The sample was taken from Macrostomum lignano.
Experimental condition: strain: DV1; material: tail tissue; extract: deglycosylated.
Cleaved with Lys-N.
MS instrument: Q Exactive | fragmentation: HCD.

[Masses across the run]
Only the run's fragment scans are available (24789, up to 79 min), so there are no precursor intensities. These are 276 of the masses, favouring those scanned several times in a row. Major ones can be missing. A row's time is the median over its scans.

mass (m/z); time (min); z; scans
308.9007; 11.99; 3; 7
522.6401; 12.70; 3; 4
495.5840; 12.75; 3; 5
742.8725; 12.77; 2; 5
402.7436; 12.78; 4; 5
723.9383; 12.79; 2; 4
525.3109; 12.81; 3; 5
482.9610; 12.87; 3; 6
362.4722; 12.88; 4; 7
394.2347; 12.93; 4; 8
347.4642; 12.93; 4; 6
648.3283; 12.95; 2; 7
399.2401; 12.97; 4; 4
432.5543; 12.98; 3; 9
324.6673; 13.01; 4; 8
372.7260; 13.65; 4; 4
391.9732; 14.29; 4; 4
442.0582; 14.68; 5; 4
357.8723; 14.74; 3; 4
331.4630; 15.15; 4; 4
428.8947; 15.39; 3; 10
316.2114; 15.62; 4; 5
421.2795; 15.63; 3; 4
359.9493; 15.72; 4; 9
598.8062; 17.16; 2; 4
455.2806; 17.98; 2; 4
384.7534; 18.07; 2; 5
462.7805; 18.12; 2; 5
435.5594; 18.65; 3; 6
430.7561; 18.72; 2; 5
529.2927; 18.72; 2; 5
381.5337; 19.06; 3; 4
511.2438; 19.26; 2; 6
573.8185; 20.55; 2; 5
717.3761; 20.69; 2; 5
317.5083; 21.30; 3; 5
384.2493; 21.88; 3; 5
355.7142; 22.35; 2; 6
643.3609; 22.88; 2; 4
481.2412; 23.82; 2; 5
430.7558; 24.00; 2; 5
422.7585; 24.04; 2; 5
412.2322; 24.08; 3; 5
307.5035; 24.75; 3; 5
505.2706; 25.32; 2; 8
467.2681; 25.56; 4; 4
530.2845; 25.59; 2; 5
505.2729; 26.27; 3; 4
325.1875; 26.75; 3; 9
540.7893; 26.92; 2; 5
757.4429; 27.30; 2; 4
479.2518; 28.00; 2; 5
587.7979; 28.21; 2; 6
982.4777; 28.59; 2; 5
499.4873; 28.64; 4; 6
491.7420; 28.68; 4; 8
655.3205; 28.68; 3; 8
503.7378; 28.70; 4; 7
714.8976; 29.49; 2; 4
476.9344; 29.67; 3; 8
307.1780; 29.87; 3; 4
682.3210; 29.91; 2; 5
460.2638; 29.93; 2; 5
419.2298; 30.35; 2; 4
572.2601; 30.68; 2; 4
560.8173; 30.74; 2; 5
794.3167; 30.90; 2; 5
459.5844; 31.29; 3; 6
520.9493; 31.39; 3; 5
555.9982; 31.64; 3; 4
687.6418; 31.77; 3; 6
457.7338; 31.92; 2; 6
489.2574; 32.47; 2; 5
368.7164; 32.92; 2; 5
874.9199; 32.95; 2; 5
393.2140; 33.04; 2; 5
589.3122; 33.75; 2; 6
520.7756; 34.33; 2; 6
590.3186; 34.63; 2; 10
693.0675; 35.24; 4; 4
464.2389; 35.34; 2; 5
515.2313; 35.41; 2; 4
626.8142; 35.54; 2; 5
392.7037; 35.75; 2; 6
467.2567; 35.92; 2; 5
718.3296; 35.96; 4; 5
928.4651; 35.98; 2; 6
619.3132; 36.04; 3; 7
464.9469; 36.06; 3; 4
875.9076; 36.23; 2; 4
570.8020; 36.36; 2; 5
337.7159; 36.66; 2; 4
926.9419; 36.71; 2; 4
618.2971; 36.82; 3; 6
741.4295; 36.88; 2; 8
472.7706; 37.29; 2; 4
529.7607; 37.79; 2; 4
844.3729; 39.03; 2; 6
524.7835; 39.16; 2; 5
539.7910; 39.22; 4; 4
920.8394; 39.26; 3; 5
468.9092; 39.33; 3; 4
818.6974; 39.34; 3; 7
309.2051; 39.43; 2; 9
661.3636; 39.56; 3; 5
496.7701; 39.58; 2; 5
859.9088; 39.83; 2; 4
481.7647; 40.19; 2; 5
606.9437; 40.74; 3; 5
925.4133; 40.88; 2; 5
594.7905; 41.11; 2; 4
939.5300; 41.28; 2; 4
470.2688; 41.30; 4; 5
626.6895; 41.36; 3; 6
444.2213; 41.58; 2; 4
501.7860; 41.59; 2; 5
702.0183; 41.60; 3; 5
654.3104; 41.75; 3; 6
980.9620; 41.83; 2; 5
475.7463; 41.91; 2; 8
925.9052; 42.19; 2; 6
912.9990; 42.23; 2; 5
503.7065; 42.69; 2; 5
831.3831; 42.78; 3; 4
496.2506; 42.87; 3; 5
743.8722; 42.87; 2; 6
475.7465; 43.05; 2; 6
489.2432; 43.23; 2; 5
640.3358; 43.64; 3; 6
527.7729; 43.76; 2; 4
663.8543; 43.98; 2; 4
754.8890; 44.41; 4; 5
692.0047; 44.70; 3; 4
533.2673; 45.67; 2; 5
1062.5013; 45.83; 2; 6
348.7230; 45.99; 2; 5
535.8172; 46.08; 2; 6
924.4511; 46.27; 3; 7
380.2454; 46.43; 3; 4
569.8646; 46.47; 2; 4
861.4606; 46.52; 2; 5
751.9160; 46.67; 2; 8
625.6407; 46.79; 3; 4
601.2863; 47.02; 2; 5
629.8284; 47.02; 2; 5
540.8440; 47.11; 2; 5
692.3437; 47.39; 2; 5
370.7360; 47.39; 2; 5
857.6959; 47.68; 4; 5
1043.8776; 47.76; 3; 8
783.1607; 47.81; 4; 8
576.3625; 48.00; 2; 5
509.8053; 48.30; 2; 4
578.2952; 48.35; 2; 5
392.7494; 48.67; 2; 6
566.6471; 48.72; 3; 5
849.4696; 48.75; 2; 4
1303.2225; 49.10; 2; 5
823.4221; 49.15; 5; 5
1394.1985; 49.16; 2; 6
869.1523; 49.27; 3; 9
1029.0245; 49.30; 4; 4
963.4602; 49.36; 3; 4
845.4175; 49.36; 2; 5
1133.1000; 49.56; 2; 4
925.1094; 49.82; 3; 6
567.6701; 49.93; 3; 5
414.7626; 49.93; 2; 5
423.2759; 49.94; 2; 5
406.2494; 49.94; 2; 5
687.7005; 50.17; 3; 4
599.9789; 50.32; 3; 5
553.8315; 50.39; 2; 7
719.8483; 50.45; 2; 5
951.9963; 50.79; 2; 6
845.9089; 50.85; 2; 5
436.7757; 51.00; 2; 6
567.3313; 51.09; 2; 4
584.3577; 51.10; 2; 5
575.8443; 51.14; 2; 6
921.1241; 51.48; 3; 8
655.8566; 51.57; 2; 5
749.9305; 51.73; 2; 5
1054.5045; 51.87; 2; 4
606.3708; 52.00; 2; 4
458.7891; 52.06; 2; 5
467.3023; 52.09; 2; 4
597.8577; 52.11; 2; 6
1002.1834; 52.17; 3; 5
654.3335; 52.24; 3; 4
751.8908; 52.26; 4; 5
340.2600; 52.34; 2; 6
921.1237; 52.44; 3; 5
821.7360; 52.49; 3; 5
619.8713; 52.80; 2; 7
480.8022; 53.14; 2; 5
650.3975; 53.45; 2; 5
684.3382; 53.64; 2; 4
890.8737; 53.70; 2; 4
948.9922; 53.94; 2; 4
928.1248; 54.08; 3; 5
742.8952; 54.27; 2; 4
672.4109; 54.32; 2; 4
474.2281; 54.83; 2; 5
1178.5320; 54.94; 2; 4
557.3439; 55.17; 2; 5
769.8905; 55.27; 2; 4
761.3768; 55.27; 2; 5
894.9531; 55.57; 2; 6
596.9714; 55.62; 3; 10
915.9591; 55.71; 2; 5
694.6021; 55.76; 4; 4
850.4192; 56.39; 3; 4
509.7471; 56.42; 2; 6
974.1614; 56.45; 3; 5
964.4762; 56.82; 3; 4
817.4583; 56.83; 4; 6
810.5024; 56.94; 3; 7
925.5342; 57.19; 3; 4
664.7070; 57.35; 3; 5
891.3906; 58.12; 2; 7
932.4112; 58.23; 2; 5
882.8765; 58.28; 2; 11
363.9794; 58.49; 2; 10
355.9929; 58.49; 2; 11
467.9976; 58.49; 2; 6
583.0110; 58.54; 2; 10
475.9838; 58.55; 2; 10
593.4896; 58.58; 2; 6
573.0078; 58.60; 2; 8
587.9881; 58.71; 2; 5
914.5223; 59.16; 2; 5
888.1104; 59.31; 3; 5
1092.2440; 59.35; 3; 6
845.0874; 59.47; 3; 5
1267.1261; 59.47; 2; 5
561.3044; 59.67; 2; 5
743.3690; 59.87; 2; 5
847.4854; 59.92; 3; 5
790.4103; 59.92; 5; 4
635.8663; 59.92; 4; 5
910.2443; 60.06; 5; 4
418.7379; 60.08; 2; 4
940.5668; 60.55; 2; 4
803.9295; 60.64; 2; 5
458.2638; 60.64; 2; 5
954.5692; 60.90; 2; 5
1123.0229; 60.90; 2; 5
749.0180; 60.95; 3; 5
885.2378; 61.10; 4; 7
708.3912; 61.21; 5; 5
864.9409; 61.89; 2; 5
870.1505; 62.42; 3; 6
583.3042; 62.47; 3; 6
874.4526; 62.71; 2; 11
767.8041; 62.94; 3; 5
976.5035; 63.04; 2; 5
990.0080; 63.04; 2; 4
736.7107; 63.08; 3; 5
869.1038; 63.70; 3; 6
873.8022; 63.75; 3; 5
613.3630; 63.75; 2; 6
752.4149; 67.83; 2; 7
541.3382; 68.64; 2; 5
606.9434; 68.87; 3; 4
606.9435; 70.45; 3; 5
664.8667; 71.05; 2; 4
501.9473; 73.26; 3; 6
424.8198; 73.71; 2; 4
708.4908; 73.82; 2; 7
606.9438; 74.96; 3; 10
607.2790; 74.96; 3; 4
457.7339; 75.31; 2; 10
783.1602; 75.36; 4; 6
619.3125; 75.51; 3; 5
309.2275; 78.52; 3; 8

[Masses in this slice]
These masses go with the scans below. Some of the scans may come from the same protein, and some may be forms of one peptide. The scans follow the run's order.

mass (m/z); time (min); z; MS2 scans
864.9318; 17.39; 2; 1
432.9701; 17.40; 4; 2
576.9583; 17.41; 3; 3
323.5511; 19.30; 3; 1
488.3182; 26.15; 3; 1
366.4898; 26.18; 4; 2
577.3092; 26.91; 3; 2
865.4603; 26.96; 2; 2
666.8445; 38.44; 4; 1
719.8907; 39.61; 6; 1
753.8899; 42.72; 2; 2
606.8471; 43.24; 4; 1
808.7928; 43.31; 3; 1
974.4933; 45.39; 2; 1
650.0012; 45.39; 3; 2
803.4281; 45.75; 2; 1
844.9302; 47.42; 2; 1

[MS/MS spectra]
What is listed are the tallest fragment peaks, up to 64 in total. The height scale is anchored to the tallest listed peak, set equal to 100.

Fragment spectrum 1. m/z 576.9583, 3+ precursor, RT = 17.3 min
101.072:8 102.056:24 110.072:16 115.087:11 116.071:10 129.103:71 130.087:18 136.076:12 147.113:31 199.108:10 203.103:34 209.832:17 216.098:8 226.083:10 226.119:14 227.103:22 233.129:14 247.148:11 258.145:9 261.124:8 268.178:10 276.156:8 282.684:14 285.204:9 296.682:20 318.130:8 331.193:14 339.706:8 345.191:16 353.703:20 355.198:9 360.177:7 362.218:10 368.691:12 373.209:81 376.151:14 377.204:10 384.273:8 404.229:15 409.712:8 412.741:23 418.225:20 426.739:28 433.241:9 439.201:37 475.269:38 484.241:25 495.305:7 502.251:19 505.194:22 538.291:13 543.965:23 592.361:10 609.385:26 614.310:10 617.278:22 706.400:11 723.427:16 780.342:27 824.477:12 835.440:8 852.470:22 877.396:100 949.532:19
Annotated peaks: 147.113 y1 +K, 276.156 y2 +E, 373.209 y3 +P, 502.251 y4 +E, 617.278 y5 +D, 780.342 y6 +Y, 877.396 y7 +P, 439.201 y7++, 285.204 b2 +KR, 384.273 b3 +V, 609.385 b5 +PQ, 723.427 b6 +N, 362.218 b6++, 852.470 b7 +E, 426.739 b7++, 475.269 b8++ +P, 614.310 b10++ +YD, 129.103 y1-H2O, 130.087 y1-NH3, 258.145 y2-H2O, 355.198 y3-H2O, 484.241 y4-H2O, 268.178 b2-NH3, 592.361 b5-NH3, 296.682 b5-NH3++, 706.400 b6-NH3, 353.703 b6-NH3++, 835.440 b7-NH3, 418.225 b7-NH3++, 824.477 a7, 199.108 int EP-CO, 226.119 int PQ, 227.103 int EP, 233.129 int PY-CO, 261.124 int PY, 376.151 int PYD, 505.194 int EPYD, 101.072 immonium Q, 102.056 immonium E, 136.076 immonium Y
Rank 1: KRVPQNEPYDEPEK [0.99]
Protein: Adhesion protein 2 (A0A411ACY6)

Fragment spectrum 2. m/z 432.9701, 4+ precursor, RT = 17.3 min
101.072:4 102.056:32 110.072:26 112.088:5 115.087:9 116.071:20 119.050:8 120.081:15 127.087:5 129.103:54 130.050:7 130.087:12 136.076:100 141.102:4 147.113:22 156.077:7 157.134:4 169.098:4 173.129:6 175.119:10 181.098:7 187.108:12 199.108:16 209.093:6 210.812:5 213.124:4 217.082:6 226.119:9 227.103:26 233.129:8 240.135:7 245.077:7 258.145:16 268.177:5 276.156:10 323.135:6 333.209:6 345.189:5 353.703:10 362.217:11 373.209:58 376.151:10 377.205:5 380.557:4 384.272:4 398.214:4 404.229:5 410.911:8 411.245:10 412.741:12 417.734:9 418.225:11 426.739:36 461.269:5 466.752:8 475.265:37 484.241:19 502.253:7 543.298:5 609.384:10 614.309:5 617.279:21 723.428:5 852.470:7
The same neutral mass as scan 1, at another charge and at about the same time. Recurring here: that scan's b7++, b8++, b10++, y1, y2, y3, y4 and y5.
Annotated peaks: 147.113 y1 +K, 276.156 y2 +E, 373.209 y3 +P, 187.108 y3++, 502.253 y4 +E, 617.279 y5 +D, 384.272 b3 +KRV, 609.384 b5 +PQ, 723.428 b6 +N, 362.217 b6++, 852.470 b7 +E, 426.739 b7++, 475.265 b8++ +P, 614.309 b10++ +YD, 129.103 y1-H2O, 130.087 y1-NH3, 258.145 y2-H2O, 484.241 y4-H2O, 268.177 b2-NH3, 353.703 b6-NH3++, 417.734 b7-H2O++, 418.225 b7-NH3++, 466.752 b8-NH3++, 199.108 int EP-CO, 209.093 int EP-H2O, 217.082 int DE-CO, 226.119 int PQ, 227.103 int EP, 245.077 int DE, 376.151 int PYD, 101.072 immonium Q, 102.056 immonium E, 112.088 immonium R-NH3, 136.076 immonium Y
Rank 1: KRVPQNEPYDEPEK [0.99]
Protein: Adhesion protein 2 (A0A411ACY6)

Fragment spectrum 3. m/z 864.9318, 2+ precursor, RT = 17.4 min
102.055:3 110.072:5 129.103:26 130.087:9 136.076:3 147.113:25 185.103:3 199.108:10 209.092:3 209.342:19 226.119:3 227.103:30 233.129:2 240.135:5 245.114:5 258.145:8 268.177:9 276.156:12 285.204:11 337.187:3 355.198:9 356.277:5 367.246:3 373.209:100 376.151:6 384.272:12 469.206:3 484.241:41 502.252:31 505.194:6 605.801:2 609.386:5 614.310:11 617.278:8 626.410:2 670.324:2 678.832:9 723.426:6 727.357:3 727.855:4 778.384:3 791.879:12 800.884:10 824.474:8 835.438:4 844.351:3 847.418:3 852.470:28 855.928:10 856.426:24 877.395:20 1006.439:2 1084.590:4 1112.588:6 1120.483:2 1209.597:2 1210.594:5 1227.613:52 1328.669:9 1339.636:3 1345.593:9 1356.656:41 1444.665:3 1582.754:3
The same neutral mass as scan 2, in a different charge state and at about the same time. Shared peaks include that scan's b6, b7, b10++, y1, y2, y3, y4 and y5.
Annotated peaks: 147.113 y1 +K, 276.156 y2 +E, 373.209 y3 +P, 502.252 y4 +E, 617.278 y5 +D, 877.395 y7 +PY, 1006.439 y8 +E, 1120.483 y9 +N, 1345.593 y11 +PQ, 1444.665 y12 +V, 800.884 y13++ +R, 285.204 b2 +KR, 384.272 b3 +V, 609.386 b5 +PQ, 723.426 b6 +N, 852.470 b7 +E, 1112.588 b9 +PY, 1227.613 b10 +D, 614.310 b10++, 1356.656 b11 +E, 678.832 b11++, 727.357 b12++ +P, 1582.754 b13 +E, 791.879 b13++, 129.103 y1-H2O, 130.087 y1-NH3, 258.145 y2-H2O, 355.198 y3-H2O, 484.241 y4-H2O, 268.177 b2-NH3, 367.246 b3-NH3, 835.438 b7-NH3, 1209.597 b10-H2O, 1210.594 b10-NH3, 605.801 b10-NH3++, 1339.636 b11-NH3, 670.324 b11-NH3++, 356.277 a3, 824.474 a7, 1084.590 a9, 1328.669 a11, 855.928 p-H2O++, 856.426 p-NH3++, 199.108 int EP-CO, 209.092 int EP-H2O, 226.119 int PQ, 227.103 int EP, 376.151 int PYD, 469.206 int PQNE, 505.194 int EPYD, 102.055 immonium E, 136.076 immonium Y, 727.855 b12++ M+1
Rank 1: KRVPQNEPYDEPEK [0.99]
Protein: Adhesion protein 2 (A0A411ACY6)

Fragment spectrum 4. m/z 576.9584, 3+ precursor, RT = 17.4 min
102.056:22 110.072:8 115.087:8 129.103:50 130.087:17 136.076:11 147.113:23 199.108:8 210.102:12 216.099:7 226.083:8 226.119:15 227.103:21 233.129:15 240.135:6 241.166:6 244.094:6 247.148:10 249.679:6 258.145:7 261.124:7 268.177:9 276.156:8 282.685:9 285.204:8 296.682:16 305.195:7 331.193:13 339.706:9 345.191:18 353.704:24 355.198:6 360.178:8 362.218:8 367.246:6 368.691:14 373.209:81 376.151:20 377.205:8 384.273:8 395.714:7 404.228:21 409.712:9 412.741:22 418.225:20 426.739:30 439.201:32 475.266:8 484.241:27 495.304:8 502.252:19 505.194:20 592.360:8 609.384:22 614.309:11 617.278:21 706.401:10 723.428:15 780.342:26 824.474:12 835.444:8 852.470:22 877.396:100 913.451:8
Same precursor as scan 1 and at about the same time. Recurring here: scan 1's y1, y2, y3, y4, y5, y6, y7 and y7++.
Annotated peaks: 147.113 y1 +K, 276.156 y2 +E, 373.209 y3 +P, 502.252 y4 +E, 617.278 y5 +D, 780.342 y6 +Y, 877.396 y7 +P, 439.201 y7++, 285.204 b2 +KR, 384.273 b3 +V, 241.166 b4++ +P, 609.384 b5 +Q, 305.195 b5++, 723.428 b6 +N, 362.218 b6++, 852.470 b7 +E, 426.739 b7++, 475.266 b8++ +P, 614.309 b10++ +YD, 129.103 y1-H2O, 130.087 y1-NH3, 258.145 y2-H2O, 355.198 y3-H2O, 484.241 y4-H2O, 268.177 b2-NH3, 367.246 b3-NH3, 592.360 b5-NH3, 296.682 b5-NH3++, 706.401 b6-NH3, 353.704 b6-NH3++, 835.444 b7-NH3, 418.225 b7-NH3++, 824.474 a7, 199.108 int EP-CO, 216.099 int NE-CO, 226.083 int NE-H2O, 226.119 int PQ, 227.103 int EP, 233.129 int PY-CO, 244.094 int NE, 261.124 int PY, 376.151 int PYD, 505.194 int EPYD, 102.056 immonium E, 136.076 immonium Y
Rank 1: KRVPQNEPYDEPEK [0.99]
Protein: Adhesion protein 2 (A0A411ACY6)

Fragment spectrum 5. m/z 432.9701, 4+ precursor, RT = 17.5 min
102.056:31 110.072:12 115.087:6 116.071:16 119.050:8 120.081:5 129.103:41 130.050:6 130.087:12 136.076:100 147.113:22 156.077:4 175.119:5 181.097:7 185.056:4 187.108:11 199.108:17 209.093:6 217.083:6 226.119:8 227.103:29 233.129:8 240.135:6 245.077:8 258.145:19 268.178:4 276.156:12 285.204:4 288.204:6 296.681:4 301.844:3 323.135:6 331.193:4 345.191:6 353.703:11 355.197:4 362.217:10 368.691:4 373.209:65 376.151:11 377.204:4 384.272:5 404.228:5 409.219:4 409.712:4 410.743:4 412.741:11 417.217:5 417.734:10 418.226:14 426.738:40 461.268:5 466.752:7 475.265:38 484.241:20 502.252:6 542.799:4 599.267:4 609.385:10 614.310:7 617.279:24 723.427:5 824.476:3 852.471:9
Same precursor as scan 2 and at about the same time. Recurring here: scan 2's b8++, b10++, y1, y2, y3, y3++, y4 and y5.
Annotated peaks: 147.113 y1 +K, 276.156 y2 +E, 373.209 y3 +P, 187.108 y3++, 502.252 y4 +E, 617.279 y5 +D, 285.204 b2 +KR, 384.272 b3 +V, 609.385 b5 +PQ, 723.427 b6 +N, 362.217 b6++, 852.471 b7 +E, 426.738 b7++, 475.265 b8++ +P, 614.310 b10++ +YD, 129.103 y1-H2O, 130.087 y1-NH3, 258.145 y2-H2O, 355.197 y3-H2O, 484.241 y4-H2O, 599.267 y5-H2O, 268.178 b2-NH3, 296.681 b5-NH3++, 353.703 b6-NH3++, 417.734 b7-H2O++, 418.226 b7-NH3++, 466.752 b8-NH3++, 824.476 a7, 199.108 int EP-CO, 209.093 int EP-H2O, 217.083 int DE-CO, 226.119 int PQ, 227.103 int EP, 245.077 int DE, 376.151 int PYD, 102.056 immonium E, 136.076 immonium Y
Rank 1: KRVPQNEPYDEPEK [0.99]
Protein: Adhesion protein 2 (A0A411ACY6)

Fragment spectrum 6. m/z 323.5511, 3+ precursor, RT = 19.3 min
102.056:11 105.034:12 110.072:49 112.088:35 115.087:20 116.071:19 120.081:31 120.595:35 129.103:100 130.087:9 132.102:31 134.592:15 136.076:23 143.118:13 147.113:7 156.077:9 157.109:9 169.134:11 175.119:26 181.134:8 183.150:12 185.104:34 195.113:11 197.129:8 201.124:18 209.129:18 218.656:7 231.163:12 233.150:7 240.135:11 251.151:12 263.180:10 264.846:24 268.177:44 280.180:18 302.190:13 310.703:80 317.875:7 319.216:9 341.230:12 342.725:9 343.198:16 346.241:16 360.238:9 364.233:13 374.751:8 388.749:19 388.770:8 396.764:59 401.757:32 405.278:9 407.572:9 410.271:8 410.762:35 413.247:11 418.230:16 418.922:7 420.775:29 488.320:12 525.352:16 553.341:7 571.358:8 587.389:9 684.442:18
Annotated peaks: 132.102 y1 +L, 233.150 y2 +T, 488.320 y4 +RV, 587.389 y5 +V, 684.442 y6 +P, 342.725 y6++, 420.775 y7++ +R, 319.216 b5++, 268.177 b2-NH3, 134.592 b2-NH3++, 310.703 b5-NH3++, 360.238 b6-NH3++, 410.271 b7-H2O++, 410.762 b7-NH3++, 317.875 p-NH3+++, 112.088 immonium R-NH3
Rank 1: KRPVRVTL [0.99]
Protein: Adhesion protein 2 (A0A411ACY6)

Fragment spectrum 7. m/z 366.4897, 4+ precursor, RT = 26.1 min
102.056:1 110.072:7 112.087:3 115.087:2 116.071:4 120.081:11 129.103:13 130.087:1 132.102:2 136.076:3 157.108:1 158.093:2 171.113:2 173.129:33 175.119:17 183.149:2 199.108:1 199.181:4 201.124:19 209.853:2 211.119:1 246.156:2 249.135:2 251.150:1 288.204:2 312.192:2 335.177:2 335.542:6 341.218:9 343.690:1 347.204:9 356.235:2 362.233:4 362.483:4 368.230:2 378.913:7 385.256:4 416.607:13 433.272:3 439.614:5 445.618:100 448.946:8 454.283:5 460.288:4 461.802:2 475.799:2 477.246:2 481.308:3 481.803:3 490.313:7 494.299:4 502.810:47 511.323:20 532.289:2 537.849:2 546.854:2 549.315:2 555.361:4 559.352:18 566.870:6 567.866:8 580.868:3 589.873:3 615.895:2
Annotated peaks: 175.119 y1 +R, 288.204 y2 +L, 385.256 y3 +P, 555.361 y5 +GL, 356.235 y6++ +R, 511.323 y9++ +PGR, 341.218 y9+++, 567.866 y10++ +L, 378.913 y10+++, 416.607 y11+++ +L, 445.618 y12+++ +S, 157.108 y1-H2O, 158.093 y1-NH3, 368.230 y3-NH3, 454.283 y8-NH3++, 502.810 y9-NH3++, 559.352 y10-NH3++, 615.895 y11-NH3++, 199.108 b2-NH3, 312.192 b3-NH3, 362.233 p-NH3++++, 171.113 int GL, 173.129 int SL-CO, 201.124 int SL, 112.087 immonium R-NH3, 362.483 p-NH3++++ M+1
Rank 1: KSLLPGRRGLPLR [0.99]
Protein: Adhesion protein 2 (A0A411ACY6)

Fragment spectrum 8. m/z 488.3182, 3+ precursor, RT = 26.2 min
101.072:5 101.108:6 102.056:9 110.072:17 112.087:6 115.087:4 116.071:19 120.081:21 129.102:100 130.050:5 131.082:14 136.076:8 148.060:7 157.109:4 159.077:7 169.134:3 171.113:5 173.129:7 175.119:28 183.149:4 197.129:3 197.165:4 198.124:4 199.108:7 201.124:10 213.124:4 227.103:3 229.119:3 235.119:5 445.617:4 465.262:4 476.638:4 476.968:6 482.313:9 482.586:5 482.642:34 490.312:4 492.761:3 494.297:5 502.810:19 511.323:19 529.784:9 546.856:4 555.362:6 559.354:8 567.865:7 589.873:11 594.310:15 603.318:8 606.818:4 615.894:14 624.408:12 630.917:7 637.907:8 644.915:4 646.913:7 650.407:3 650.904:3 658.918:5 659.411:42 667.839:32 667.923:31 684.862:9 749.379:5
The same neutral mass as scan 7, in a different charge state and at about the same time. The peaks in common include that scan's y1, y5, y9++, y10++ and y12+++.
Annotated peaks: 175.119 y1 +R, 555.362 y5, 511.323 y9++, 567.865 y10++ +L, 624.408 y11++ +L, 667.923 y12++ +S, 445.617 y12+++, 644.915 b12++, 157.109 y1-H2O, 502.810 y9-NH3++, 559.354 y10-NH3++, 615.894 y11-NH3++, 658.918 y12-H2O++, 659.411 y12-NH3++, 198.124 b2-H2O, 199.108 b2-NH3, 101.108 a1, 482.313 p-H2O+++, 482.642 p-NH3+++, 112.087 immonium R-NH3
Rank 1: KSLLPGRRGLPLR [0.99]
Protein: Adhesion protein 2 (A0A411ACY6)

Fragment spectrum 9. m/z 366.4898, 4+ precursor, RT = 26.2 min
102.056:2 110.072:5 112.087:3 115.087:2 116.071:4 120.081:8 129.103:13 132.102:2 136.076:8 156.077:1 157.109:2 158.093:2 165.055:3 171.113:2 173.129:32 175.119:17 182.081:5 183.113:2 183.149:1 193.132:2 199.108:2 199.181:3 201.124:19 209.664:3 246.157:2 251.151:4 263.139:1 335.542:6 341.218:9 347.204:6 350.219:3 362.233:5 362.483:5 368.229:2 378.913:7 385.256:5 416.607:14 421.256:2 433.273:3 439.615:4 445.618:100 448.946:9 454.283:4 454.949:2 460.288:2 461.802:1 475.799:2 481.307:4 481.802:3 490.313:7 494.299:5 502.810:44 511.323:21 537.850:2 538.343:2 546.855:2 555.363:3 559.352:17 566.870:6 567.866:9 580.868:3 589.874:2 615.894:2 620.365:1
The same precursor as scan 7 and at about the same time. Recurring here: that scan's y3, y5, y9++, y9+++, y10++, y10+++, y11+++ and y12+++.
Annotated peaks: 175.119 y1 +R, 385.256 y3 +PL, 193.132 y3++, 555.363 y5 +GL, 511.323 y9++, 341.218 y9+++, 567.866 y10++ +L, 378.913 y10+++, 416.607 y11+++ +L, 445.618 y12+++ +S, 157.109 y1-H2O, 158.093 y1-NH3, 368.229 y3-NH3, 454.283 y8-NH3++, 502.810 y9-NH3++, 559.352 y10-NH3++, 615.894 y11-NH3++, 199.108 b2-NH3, 362.233 p-NH3++++, 171.113 int GL, 173.129 int SL-CO, 183.113 int SL-H2O, 201.124 int SL, 112.087 immonium R-NH3, 362.483 p-NH3++++ M+1
Rank 1: KSLLPGRRGLPLR [0.99]
Protein: Adhesion protein 2 (A0A411ACY6)

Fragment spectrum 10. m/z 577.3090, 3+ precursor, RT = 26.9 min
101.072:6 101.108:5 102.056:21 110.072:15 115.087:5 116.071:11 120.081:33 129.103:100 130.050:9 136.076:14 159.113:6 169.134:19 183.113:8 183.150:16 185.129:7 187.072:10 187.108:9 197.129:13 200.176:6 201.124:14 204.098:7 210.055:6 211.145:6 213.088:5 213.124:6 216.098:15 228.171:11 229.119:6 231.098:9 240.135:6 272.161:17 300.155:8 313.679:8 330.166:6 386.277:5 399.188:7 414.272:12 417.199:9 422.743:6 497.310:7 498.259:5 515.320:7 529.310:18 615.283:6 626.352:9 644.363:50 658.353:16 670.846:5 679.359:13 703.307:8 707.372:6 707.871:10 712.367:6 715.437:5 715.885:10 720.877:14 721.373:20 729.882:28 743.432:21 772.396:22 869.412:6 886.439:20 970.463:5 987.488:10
Annotated peaks: 272.161 y3 +PVG, 529.310 y5 +RT, 658.353 y6 +E, 772.396 y7 +N, 886.439 y8 +N, 987.488 y9 +T, 228.171 b2 +KV, 414.272 b4 +SV, 515.320 b5 +T, 644.363 b6 +E, 743.432 b7 +V, 422.743 b8++ +T, 679.359 b12++, 729.882 b13++ +T, 869.412 y8-NH3, 970.463 y9-NH3, 211.145 b2-NH3, 497.310 b5-H2O, 626.352 b6-H2O, 313.679 b6-H2O++, 670.846 b12-NH3++, 720.877 b13-H2O++, 721.373 b13-NH3++, 101.108 a1, 200.176 a2, 386.277 a4, 715.437 a7, 159.113 int VS-CO, 169.134 int PV-CO, 183.113 int VT-H2O, 187.108 int VS, 197.129 int PV, 201.124 int VT, 213.088 int TE-H2O, 216.098 int TN, 229.119 int EV, 231.098 int TE, 330.166 int VTE, 417.199 int SVTE, 102.056 immonium E
Rank 1: KVSVTEVTNNERTPVG [0.99]
Protein: Adhesion protein 2 (A0A411ACY6)

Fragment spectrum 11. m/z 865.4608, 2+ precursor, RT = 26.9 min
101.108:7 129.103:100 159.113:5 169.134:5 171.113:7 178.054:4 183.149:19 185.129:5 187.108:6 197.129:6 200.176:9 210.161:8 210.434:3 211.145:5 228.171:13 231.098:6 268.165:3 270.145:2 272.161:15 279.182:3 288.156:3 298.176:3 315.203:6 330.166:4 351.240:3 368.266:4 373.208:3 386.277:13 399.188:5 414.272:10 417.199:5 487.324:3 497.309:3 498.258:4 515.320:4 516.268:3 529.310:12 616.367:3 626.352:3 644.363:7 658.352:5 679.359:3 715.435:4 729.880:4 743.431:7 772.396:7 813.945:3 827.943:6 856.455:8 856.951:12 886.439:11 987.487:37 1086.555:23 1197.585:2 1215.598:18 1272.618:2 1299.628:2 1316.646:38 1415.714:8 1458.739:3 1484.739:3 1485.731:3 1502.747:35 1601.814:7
The same neutral mass as scan 10, in a different charge state and at about the same time. Recurring here: that scan's b12++, b13++, y3, y5, y6, y7, y8 and y9.
Annotated peaks: 272.161 y3 +PVG, 373.208 y4 +T, 529.310 y5 +R, 658.352 y6 +E, 772.396 y7 +N, 886.439 y8 +N, 987.487 y9 +T, 1086.555 y10 +V, 1215.598 y11 +E, 1316.646 y12 +T, 1415.714 y13 +V, 1502.747 y14 +S, 1601.814 y15 +V, 228.171 b2 +KV, 315.203 b3 +S, 414.272 b4 +V, 515.320 b5 +T, 644.363 b6 +E, 743.431 b7 +V, 679.359 b12++, 729.880 b13++ +T, 827.943 b15++ +PV, 1197.585 y11-H2O, 1299.628 y12-NH3, 1484.739 y14-H2O, 1485.731 y14-NH3, 210.161 b2-H2O, 211.145 b2-NH3, 298.176 b3-NH3, 497.309 b5-H2O, 626.352 b6-H2O, 101.108 a1, 200.176 a2, 386.277 a4, 487.324 a5, 616.367 a6, 715.435 a7, 856.455 p-H2O++, 856.951 p-NH3++, 159.113 int VS-CO, 169.134 int PV-CO, 187.108 int VS, 197.129 int PV, 231.098 int TE, 270.145 int SVT-H2O, 288.156 int SVT, 330.166 int VTE, 417.199 int SVTE
Rank 1: KVSVTEVTNNERTPVG [0.99]
Protein: Adhesion protein 2 (A0A411ACY6)

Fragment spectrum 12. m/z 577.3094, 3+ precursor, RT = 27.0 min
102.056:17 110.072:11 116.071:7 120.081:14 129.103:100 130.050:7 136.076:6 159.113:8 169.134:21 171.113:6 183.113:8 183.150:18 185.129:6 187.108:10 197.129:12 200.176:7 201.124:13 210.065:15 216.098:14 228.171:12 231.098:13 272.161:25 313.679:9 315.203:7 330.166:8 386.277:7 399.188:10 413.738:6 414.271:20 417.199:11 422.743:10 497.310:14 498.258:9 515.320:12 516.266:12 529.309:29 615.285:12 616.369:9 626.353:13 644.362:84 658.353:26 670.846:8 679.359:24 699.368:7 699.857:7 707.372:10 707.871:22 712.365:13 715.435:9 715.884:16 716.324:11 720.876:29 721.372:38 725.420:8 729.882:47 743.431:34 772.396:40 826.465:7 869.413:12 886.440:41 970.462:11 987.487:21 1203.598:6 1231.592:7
The same neutral mass as scan 11, in a different charge state and at about the same time. Shared peaks include scan 11's b12++, b13++, y3, y5, y6, y7, y8 and y9.
Annotated peaks: 272.161 y3 +PVG, 529.309 y5 +RT, 658.353 y6 +E, 772.396 y7 +N, 886.440 y8 +N, 987.487 y9 +T, 228.171 b2 +KV, 315.203 b3 +S, 414.271 b4 +V, 515.320 b5 +T, 644.362 b6 +E, 743.431 b7 +V, 422.743 b8++ +T, 679.359 b12++, 729.882 b13++ +T, 869.413 y8-NH3, 970.462 y9-NH3, 497.310 b5-H2O, 626.353 b6-H2O, 313.679 b6-H2O++, 725.420 b7-H2O, 826.465 b8-H2O, 413.738 b8-H2O++, 670.846 b12-NH3++, 720.876 b13-H2O++, 721.372 b13-NH3++, 200.176 a2, 386.277 a4, 616.369 a6, 715.435 a7, 159.113 int VS-CO, 169.134 int PV-CO, 183.113 int VT-H2O, 187.108 int VS, 197.129 int PV, 201.124 int VT, 216.098 int TN, 231.098 int TE, 330.166 int VTE, 417.199 int SVTE, 102.056 immonium E
Rank 1: KVSVTEVTNNERTPVG [0.99]
Protein: Adhesion protein 2 (A0A411ACY6)

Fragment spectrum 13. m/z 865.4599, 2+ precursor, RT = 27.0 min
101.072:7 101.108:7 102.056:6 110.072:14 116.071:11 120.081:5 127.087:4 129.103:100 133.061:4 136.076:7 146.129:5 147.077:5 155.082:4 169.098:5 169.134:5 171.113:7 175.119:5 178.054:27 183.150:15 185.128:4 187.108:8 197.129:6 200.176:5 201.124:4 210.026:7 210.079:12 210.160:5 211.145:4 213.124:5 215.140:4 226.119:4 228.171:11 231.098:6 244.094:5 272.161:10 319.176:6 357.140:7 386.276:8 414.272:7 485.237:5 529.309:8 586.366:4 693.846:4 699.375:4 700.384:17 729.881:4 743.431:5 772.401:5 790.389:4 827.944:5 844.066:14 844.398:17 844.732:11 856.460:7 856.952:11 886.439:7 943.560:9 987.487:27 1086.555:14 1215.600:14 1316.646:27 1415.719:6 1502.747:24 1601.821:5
The same neutral mass as scan 10, at another charge and at about the same time. Recurring here: scan 10's b4, b7, b13++, y3, y5, y7, y8 and y9.
Annotated peaks: 272.161 y3 +PVG, 529.309 y5 +RT, 772.401 y7 +NE, 886.439 y8 +N, 987.487 y9 +T, 1086.555 y10 +V, 1215.600 y11 +E, 1316.646 y12 +T, 1415.719 y13 +V, 1502.747 y14 +S, 1601.821 y15 +V, 228.171 b2 +KV, 414.272 b4 +SV, 743.431 b7 +TEV, 729.881 b13++, 827.944 b15++ +PV, 485.237 y9-H2O++, 210.160 b2-H2O, 211.145 b2-NH3, 101.108 a1, 200.176 a2, 386.276 a4, 856.460 p-H2O++, 856.952 p-NH3++, 102.056 immonium E
Rank 1: KVSVTEVTNNERTPVG [0.99]
Protein: Adhesion protein 2 (A0A411ACY6)

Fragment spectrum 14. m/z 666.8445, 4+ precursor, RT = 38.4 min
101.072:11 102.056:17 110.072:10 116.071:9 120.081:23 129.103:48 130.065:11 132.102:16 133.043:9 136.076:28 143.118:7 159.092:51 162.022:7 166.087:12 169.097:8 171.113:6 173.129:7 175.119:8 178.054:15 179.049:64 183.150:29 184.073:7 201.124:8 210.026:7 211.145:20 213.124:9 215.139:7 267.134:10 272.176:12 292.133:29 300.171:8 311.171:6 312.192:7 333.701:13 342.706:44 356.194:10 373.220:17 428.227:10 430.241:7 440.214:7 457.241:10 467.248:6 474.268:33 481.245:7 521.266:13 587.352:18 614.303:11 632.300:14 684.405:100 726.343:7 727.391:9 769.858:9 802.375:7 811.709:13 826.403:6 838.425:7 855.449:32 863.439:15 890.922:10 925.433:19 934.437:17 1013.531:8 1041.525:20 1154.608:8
Annotated peaks: 175.119 y1 +R, 373.220 y3 +PT, 474.268 y4 +T, 587.352 y5 +L, 684.405 y6 +P, 342.706 y6++, 457.241 b4, 726.343 b7 +PGD, 769.858 b14++, 826.403 b15++ +L, 890.922 b16++ +E, 934.437 b17++ +S, 356.194 y3-NH3, 333.701 y6-H2O++, 311.171 b3-H2O, 440.214 b4-NH3, 925.433 b17-H2O++, 312.192 int PLT, 101.072 immonium Q, 102.056 immonium E
Rank 1: KAEQPGDEPLSRDDLESIPLTPTR [0.90]
Protein: Adhesion protein 2 (A0A411ACY6)

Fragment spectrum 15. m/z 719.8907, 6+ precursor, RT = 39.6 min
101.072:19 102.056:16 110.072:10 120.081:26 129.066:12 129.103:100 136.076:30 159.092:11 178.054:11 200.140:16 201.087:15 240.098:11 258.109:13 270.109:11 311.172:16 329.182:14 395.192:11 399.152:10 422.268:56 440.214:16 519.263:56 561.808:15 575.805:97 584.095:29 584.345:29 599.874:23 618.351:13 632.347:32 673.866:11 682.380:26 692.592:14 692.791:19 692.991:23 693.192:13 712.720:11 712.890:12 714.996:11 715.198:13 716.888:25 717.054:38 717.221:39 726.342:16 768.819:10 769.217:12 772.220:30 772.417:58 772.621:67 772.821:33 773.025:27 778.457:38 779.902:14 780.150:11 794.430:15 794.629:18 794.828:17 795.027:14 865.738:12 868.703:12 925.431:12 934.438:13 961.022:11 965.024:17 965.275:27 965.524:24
Annotated peaks: 422.268 y7++, 599.874 y10++ +LIE, 778.457 y20+++, 200.140 b2 +KA, 329.182 b3 +E, 726.342 b7, 934.438 b17++, 311.172 b3-H2O, 440.214 b4-NH3, 925.431 b17-H2O++, 716.888 p-NH3^6, 101.072 immonium Q, 102.056 immonium E, 717.054 p-NH3^6 M+1, 717.221 p-NH3^6 M+2
Rank 1: KAEQPGDEPLSRDDLESIPLTPTRRTPDLIEVRIRRGS with an M+1 precursor [0.60]
Protein: Adhesion protein 2 (A0A411ACY6), if the peptide is right

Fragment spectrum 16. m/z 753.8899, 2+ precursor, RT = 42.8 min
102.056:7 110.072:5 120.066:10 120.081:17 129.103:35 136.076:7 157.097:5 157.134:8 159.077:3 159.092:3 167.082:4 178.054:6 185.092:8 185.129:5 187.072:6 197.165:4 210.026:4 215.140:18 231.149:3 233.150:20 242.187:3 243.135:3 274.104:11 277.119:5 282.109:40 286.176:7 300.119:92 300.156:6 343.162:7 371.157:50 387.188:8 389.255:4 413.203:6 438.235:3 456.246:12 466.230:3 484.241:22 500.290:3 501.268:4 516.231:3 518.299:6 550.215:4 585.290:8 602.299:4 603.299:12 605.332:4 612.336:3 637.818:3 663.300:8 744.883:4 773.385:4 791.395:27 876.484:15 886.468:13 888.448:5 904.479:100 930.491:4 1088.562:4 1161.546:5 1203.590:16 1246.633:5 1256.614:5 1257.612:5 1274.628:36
Annotated peaks: 120.066 y1 +T, 233.150 y2 +L, 603.299 y6, 242.187 b2 +KL, 389.255 b3 +F, 518.299 b4 +E, 605.332 b5 +S, 791.395 b7 +GE, 904.479 b8 +L, 501.268 b9++ +P, 1088.562 b10 +S, 1203.590 b11 +D, 602.299 b11++, 1274.628 b12 +A, 637.818 b12++, 102.056 y1-H2O, 215.140 y2-H2O, 286.176 y3-H2O, 585.290 y6-H2O, 500.290 b4-H2O, 773.385 b7-H2O, 886.468 b8-H2O, 1256.614 b12-H2O, 1257.612 b12-NH3, 876.484 a8, 1246.633 a12, 744.883 p-H2O++, 157.097 int PS-CO, 157.134 int AL-CO, 159.077 int GE-CO, 167.082 int PS-H2O, 185.092 int PS, 185.129 int AL, 187.072 int GE, 243.135 int EL, 274.104 int ESG, 277.119 int FE, 282.109 int PSD-H2O, 300.119 int PSD, 300.156 int GEL, 371.157 int PSDA, 387.188 int SGEL, 413.203 int LPSD, 484.241 int PSDAL, 120.081 immonium F
Rank 1: KLFESGELPSDALT [0.99]
Protein: Adhesion protein 2 (A0A411ACY6)

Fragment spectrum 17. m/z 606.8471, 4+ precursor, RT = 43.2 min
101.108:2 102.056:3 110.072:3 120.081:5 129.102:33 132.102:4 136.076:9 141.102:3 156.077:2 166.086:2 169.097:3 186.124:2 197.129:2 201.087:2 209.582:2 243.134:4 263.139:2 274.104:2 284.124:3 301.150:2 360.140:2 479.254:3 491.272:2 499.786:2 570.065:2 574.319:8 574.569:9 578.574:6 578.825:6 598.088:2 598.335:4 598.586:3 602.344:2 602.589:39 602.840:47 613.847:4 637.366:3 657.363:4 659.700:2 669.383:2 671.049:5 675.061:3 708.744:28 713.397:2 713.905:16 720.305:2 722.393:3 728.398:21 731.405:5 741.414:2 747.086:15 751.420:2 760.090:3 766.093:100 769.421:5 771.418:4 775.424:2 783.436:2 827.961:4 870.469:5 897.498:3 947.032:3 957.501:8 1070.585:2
Annotated peaks: 132.102 y1 +I, 731.405 y7, 957.501 y9 +PE, 479.254 y9++, 1070.585 y10 +L, 613.847 y11++ +R, 657.363 y12++ +S, 713.905 y13++ +L, 771.418 y14++ +D, 827.961 y15++ +I, 637.366 y17+++ +VR, 675.061 y18+++ +L, 708.744 y19+++ +T, 747.086 y20+++ +D, 766.093 y21+++ +G, 186.124 b2 +KG, 301.150 b3 +D, 499.786 b9++, 243.134 y2-H2O, 713.397 y7-H2O, 897.498 y16-NH3++, 947.032 y17-NH3++, 169.097 b2-NH3, 284.124 b3-NH3, 491.272 b9-NH3++, 669.383 b12-NH3++, 101.108 a1, 602.344 p-H2O++++, 602.589 p-NH3++++, 201.087 int AE, 274.104 int GDT, 102.056 immonium E, 602.840 p-NH3++++ M+1
Rank 1: KGDTLVRIDLSRLPEGSRVAEI [0.99]
Protein: Adhesion protein 2 (A0A411ACY6)

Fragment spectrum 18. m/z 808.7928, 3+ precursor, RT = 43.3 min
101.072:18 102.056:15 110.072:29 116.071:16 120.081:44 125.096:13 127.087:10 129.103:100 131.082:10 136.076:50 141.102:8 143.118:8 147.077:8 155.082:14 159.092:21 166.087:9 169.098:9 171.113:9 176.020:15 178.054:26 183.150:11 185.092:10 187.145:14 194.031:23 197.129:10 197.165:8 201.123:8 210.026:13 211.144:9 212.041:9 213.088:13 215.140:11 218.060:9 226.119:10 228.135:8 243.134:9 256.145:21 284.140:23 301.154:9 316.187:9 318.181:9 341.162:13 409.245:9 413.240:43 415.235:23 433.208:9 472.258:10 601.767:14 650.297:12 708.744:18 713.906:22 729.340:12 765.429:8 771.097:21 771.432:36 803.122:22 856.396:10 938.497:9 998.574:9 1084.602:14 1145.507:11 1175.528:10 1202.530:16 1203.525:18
Same neutral mass as scan 17, at another charge and at about the same time. Recurring here: scan 17's b3, y13++, y14++ and y19+++.
Annotated peaks: 713.906 y13++, 771.432 y14++ +D, 708.744 y19+++, 301.154 b3 +KGD, 998.574 b9, 243.134 y2-H2O, 413.240 y4-H2O, 169.098 b2-NH3, 803.122 p-NH3+++, 102.056 immonium E
Rank 1: KGDTLVRIDLSRLPEGSRVAEI [0.60]
Protein: Adhesion protein 2 (A0A411ACY6), if the peptide is right

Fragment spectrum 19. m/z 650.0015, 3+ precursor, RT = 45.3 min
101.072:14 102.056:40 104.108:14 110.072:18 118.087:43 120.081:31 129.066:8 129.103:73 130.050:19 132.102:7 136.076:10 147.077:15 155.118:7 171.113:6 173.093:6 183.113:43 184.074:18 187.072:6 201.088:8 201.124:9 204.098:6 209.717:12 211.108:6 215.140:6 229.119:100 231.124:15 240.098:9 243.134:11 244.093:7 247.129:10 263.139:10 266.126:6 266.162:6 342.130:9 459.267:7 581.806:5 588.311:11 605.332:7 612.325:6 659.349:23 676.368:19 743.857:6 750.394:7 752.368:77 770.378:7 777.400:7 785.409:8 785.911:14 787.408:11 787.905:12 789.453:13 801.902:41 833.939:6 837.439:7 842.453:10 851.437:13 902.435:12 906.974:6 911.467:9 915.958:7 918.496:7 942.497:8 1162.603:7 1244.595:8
Annotated peaks: 118.087 y1 +V, 247.129 y2 +E, 942.497 y8, 1162.603 b10, 581.806 b10++, 752.368 b13++ +PED, 801.902 b14++ +V, 851.437 b15++ +V, 915.958 b16++ +E, 229.119 y2-H2O, 743.857 b13-NH3++, 342.130 int PED, 102.056 immonium E, 120.081 immonium F
Rank 1: KMAFDSNVLRPEDVVEV [0.90]
Protein: Adhesion protein 2 (A0A411ACY6)

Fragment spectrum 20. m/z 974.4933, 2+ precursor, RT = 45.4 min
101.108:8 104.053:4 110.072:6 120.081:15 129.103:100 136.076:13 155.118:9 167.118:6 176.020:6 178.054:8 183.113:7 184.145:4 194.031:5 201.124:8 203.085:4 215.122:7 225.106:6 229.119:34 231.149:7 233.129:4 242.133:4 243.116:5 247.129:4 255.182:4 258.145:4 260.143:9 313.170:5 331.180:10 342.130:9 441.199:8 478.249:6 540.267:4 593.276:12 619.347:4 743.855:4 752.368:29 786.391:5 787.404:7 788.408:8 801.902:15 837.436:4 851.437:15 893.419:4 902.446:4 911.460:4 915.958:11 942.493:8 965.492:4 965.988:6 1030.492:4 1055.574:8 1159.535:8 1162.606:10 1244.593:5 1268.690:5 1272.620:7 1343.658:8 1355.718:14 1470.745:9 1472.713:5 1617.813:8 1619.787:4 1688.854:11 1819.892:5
The same neutral mass as scan 19, at another charge and at about the same time. The peaks in common include scan 19's b10, b13++, b14++, b15++, b16++, y2 and y8.
Annotated peaks: 247.129 y2 +EV, 786.391 y7, 942.493 y8 +R, 1055.574 y9 +L, 1268.690 y11 +NV, 1355.718 y12 +S, 1470.745 y13 +D, 1617.813 y14 +F, 1688.854 y15 +A, 1819.892 y16 +M, 260.143 b2 +KM, 331.180 b3 +A, 478.249 b4 +F, 593.276 b5 +D, 893.419 b8 +SNV, 1162.606 b10 +LR, 752.368 b13++ +PED, 801.902 b14++ +V, 851.437 b15++ +V, 915.958 b16++ +E, 229.119 y2-H2O, 242.133 b2-H2O, 243.116 b2-NH3, 313.170 b3-H2O, 743.855 b13-NH3++, 101.108 a1, 965.492 p-H2O++, 965.988 p-NH3++, 203.085 int MA, 342.130 int PED, 441.199 int PEDV, 540.267 int PEDVV, 104.053 immonium M, 120.081 immonium F
Rank 1: KMAFDSNVLRPEDVVEV [0.90]
Protein: Adhesion protein 2 (A0A411ACY6)

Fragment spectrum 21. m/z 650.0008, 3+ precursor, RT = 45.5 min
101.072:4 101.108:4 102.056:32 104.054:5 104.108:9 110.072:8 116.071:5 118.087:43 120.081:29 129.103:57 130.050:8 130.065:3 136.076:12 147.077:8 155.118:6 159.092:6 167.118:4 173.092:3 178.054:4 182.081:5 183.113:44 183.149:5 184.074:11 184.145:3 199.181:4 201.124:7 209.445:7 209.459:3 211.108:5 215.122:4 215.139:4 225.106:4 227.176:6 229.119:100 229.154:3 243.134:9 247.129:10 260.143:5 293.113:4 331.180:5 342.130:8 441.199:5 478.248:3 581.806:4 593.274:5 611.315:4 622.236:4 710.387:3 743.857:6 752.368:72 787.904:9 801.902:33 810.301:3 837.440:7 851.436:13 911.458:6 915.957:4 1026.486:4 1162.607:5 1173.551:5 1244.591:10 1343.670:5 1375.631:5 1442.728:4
The same precursor as scan 19 and at about the same time. Recurring here: scan 19's b10, b10++, b13++, b14++, b15++, b16++, y1 and y2.
Annotated peaks: 118.087 y1 +V, 247.129 y2 +E, 260.143 b2 +KM, 331.180 b3 +A, 478.248 b4 +F, 593.274 b5 +D, 1162.607 b10, 581.806 b10++, 752.368 b13++ +PED, 801.902 b14++ +V, 851.436 b15++ +V, 915.957 b16++ +E, 229.119 y2-H2O, 743.857 b13-NH3++, 101.108 a1, 342.130 int PED, 441.199 int PEDV, 102.056 immonium E, 104.054 immonium M, 120.081 immonium F
Rank 1: KMAFDSNVLRPEDVVEV [0.99]
Protein: Adhesion protein 2 (A0A411ACY6)

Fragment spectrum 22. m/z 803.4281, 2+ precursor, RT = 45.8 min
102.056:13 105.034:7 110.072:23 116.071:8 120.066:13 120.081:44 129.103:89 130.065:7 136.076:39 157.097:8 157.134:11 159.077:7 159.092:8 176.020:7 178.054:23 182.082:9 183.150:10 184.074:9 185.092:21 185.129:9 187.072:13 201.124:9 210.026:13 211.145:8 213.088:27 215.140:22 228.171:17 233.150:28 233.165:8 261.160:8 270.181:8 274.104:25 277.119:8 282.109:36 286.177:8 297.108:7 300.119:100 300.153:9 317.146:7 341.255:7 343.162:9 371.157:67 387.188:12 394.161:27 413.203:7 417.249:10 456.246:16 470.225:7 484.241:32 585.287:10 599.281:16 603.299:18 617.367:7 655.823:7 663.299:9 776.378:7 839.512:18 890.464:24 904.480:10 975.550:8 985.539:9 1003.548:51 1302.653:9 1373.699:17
Against scan 16, this peptide measures about 99.08 Da heavier. Recurring here: that scan's y1, y2 and y6. Shifted by that mass: that scan's b2 to 341.255 (b3 here), b4 to 617.367 (b5 here), b7 to 890.464 (b8 here), b8 to 1003.548 (b9 here), b11 to 1302.653 (b12 here).
Annotated peaks: 120.066 y1 +T, 233.150 y2 +L, 603.299 y6, 228.171 b2 +VK, 341.255 b3 +L, 617.367 b5 +FE, 890.464 b8 +SGE, 1003.548 b9 +L, 1302.653 b12 +PSD, 1373.699 b13 +A, 102.056 y1-H2O, 215.140 y2-H2O, 286.177 y3-H2O, 585.287 y6-H2O, 211.145 b2-NH3, 985.539 b9-H2O, 975.550 a9, 274.104 int ESG, 282.109 int PSD-H2O, 300.119 int PSD, 300.153 int GEL, 371.157 int PSDA, 387.188 int SGEL, 413.203 int LPSD, 484.241 int PSDAL, 120.081 immonium F
Rank 1: VKLFESGELPSDALT [0.99]
Protein: Adhesion protein 2 (A0A411ACY6)

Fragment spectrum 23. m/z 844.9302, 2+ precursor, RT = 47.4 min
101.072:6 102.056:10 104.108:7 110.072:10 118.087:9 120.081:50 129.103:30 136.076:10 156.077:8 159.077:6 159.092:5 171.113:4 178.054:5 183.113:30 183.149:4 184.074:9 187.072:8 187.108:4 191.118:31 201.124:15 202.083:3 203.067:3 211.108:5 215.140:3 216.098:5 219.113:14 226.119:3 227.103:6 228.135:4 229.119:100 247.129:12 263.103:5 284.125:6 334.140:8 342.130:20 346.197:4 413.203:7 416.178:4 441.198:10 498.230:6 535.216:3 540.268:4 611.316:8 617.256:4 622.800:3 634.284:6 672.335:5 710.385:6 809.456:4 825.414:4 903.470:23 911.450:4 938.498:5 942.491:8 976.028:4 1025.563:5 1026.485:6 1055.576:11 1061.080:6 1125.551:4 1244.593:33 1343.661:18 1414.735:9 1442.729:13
Compared with scan 20, this peptide measures about 259.13 Da lighter. Shared peaks include scan 20's y2, y8 and y9. Shifted by that mass, divided by the ion's charge: scan 20's b8 to 634.284 (b6 here), b10 to 903.470 (b8 here), b13++ to 622.800 (b11++ here), b14++ to 672.335 (b12++ here).
Annotated peaks: 118.087 y1 +V, 247.129 y2 +E, 346.197 y3 +V, 942.491 y8, 1055.576 y9 +L, 219.113 b2 +AF, 334.140 b3 +D, 535.216 b5 +SN, 634.284 b6 +V, 903.470 b8 +LR, 1244.593 b11 +PED, 622.800 b11++, 1343.661 b12 +V, 672.335 b12++, 1442.729 b13 +V, 229.119 y2-H2O, 617.256 b6-NH3, 191.118 a2, 1414.735 a13, 184.074 int SN-H2O, 202.083 int SN, 203.067 int DS, 227.103 int PE, 263.103 int FD, 342.130 int PED, 416.178 int DSNV, 441.198 int PEDV, 498.230 int RPED, 540.268 int PEDVV, 102.056 immonium E, 120.081 immonium F
Rank 1: AFDSNVLRPEDVVEV [0.99]
Protein: Adhesion protein 2 (A0A411ACY6)

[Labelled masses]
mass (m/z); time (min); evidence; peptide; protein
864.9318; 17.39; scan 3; KRVPQNEPYDEPEK; Adhesion protein 2 (A0A411ACY6)
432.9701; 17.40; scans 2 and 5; KRVPQNEPYDEPEK; Adhesion protein 2 (A0A411ACY6)
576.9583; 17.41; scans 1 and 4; KRVPQNEPYDEPEK; Adhesion protein 2 (A0A411ACY6)
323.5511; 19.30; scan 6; KRPVRVTL; Adhesion protein 2 (A0A411ACY6)
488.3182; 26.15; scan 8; KSLLPGRRGLPLR; Adhesion protein 2 (A0A411ACY6)
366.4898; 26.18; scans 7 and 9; KSLLPGRRGLPLR; Adhesion protein 2 (A0A411ACY6)
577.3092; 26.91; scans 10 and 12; KVSVTEVTNNERTPVG; Adhesion protein 2 (A0A411ACY6)
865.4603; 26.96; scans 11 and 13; KVSVTEVTNNERTPVG; Adhesion protein 2 (A0A411ACY6)
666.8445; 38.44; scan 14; KAEQPGDEPLSRDDLESIPLTPTR; Adhesion protein 2 (A0A411ACY6)
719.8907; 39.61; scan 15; KAEQPGDEPLSRDDLESIPLTPTRRTPDLIEVRIRRGS with an M+1 precursor (uncertain); Adhesion protein 2 (A0A411ACY6), if the peptide is right
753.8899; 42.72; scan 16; KLFESGELPSDALT; Adhesion protein 2 (A0A411ACY6)
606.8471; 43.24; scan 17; KGDTLVRIDLSRLPEGSRVAEI; Adhesion protein 2 (A0A411ACY6)
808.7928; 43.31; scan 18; KGDTLVRIDLSRLPEGSRVAEI (uncertain); Adhesion protein 2 (A0A411ACY6), if the peptide is right
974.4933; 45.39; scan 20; KMAFDSNVLRPEDVVEV; Adhesion protein 2 (A0A411ACY6)
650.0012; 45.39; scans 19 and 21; KMAFDSNVLRPEDVVEV; Adhesion protein 2 (A0A411ACY6)
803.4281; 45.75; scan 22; VKLFESGELPSDALT; Adhesion protein 2 (A0A411ACY6)
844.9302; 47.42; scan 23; AFDSNVLRPEDVVEV; Adhesion protein 2 (A0A411ACY6)

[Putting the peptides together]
- Scans 1, 2, 3, 4, 5, 6, 7, 8, 9, 10, 11, 12, 13, 14, 16, 17, 19, 20, 21, 22 and 23: 10 peptides of Adhesion protein 2 (A0A411ACY6). These scans cover residues 1958-2023, 2035-2074, 2089-2096 and 7340-7354 of its 14794 residues. Scans 15 and 18 may belong here too.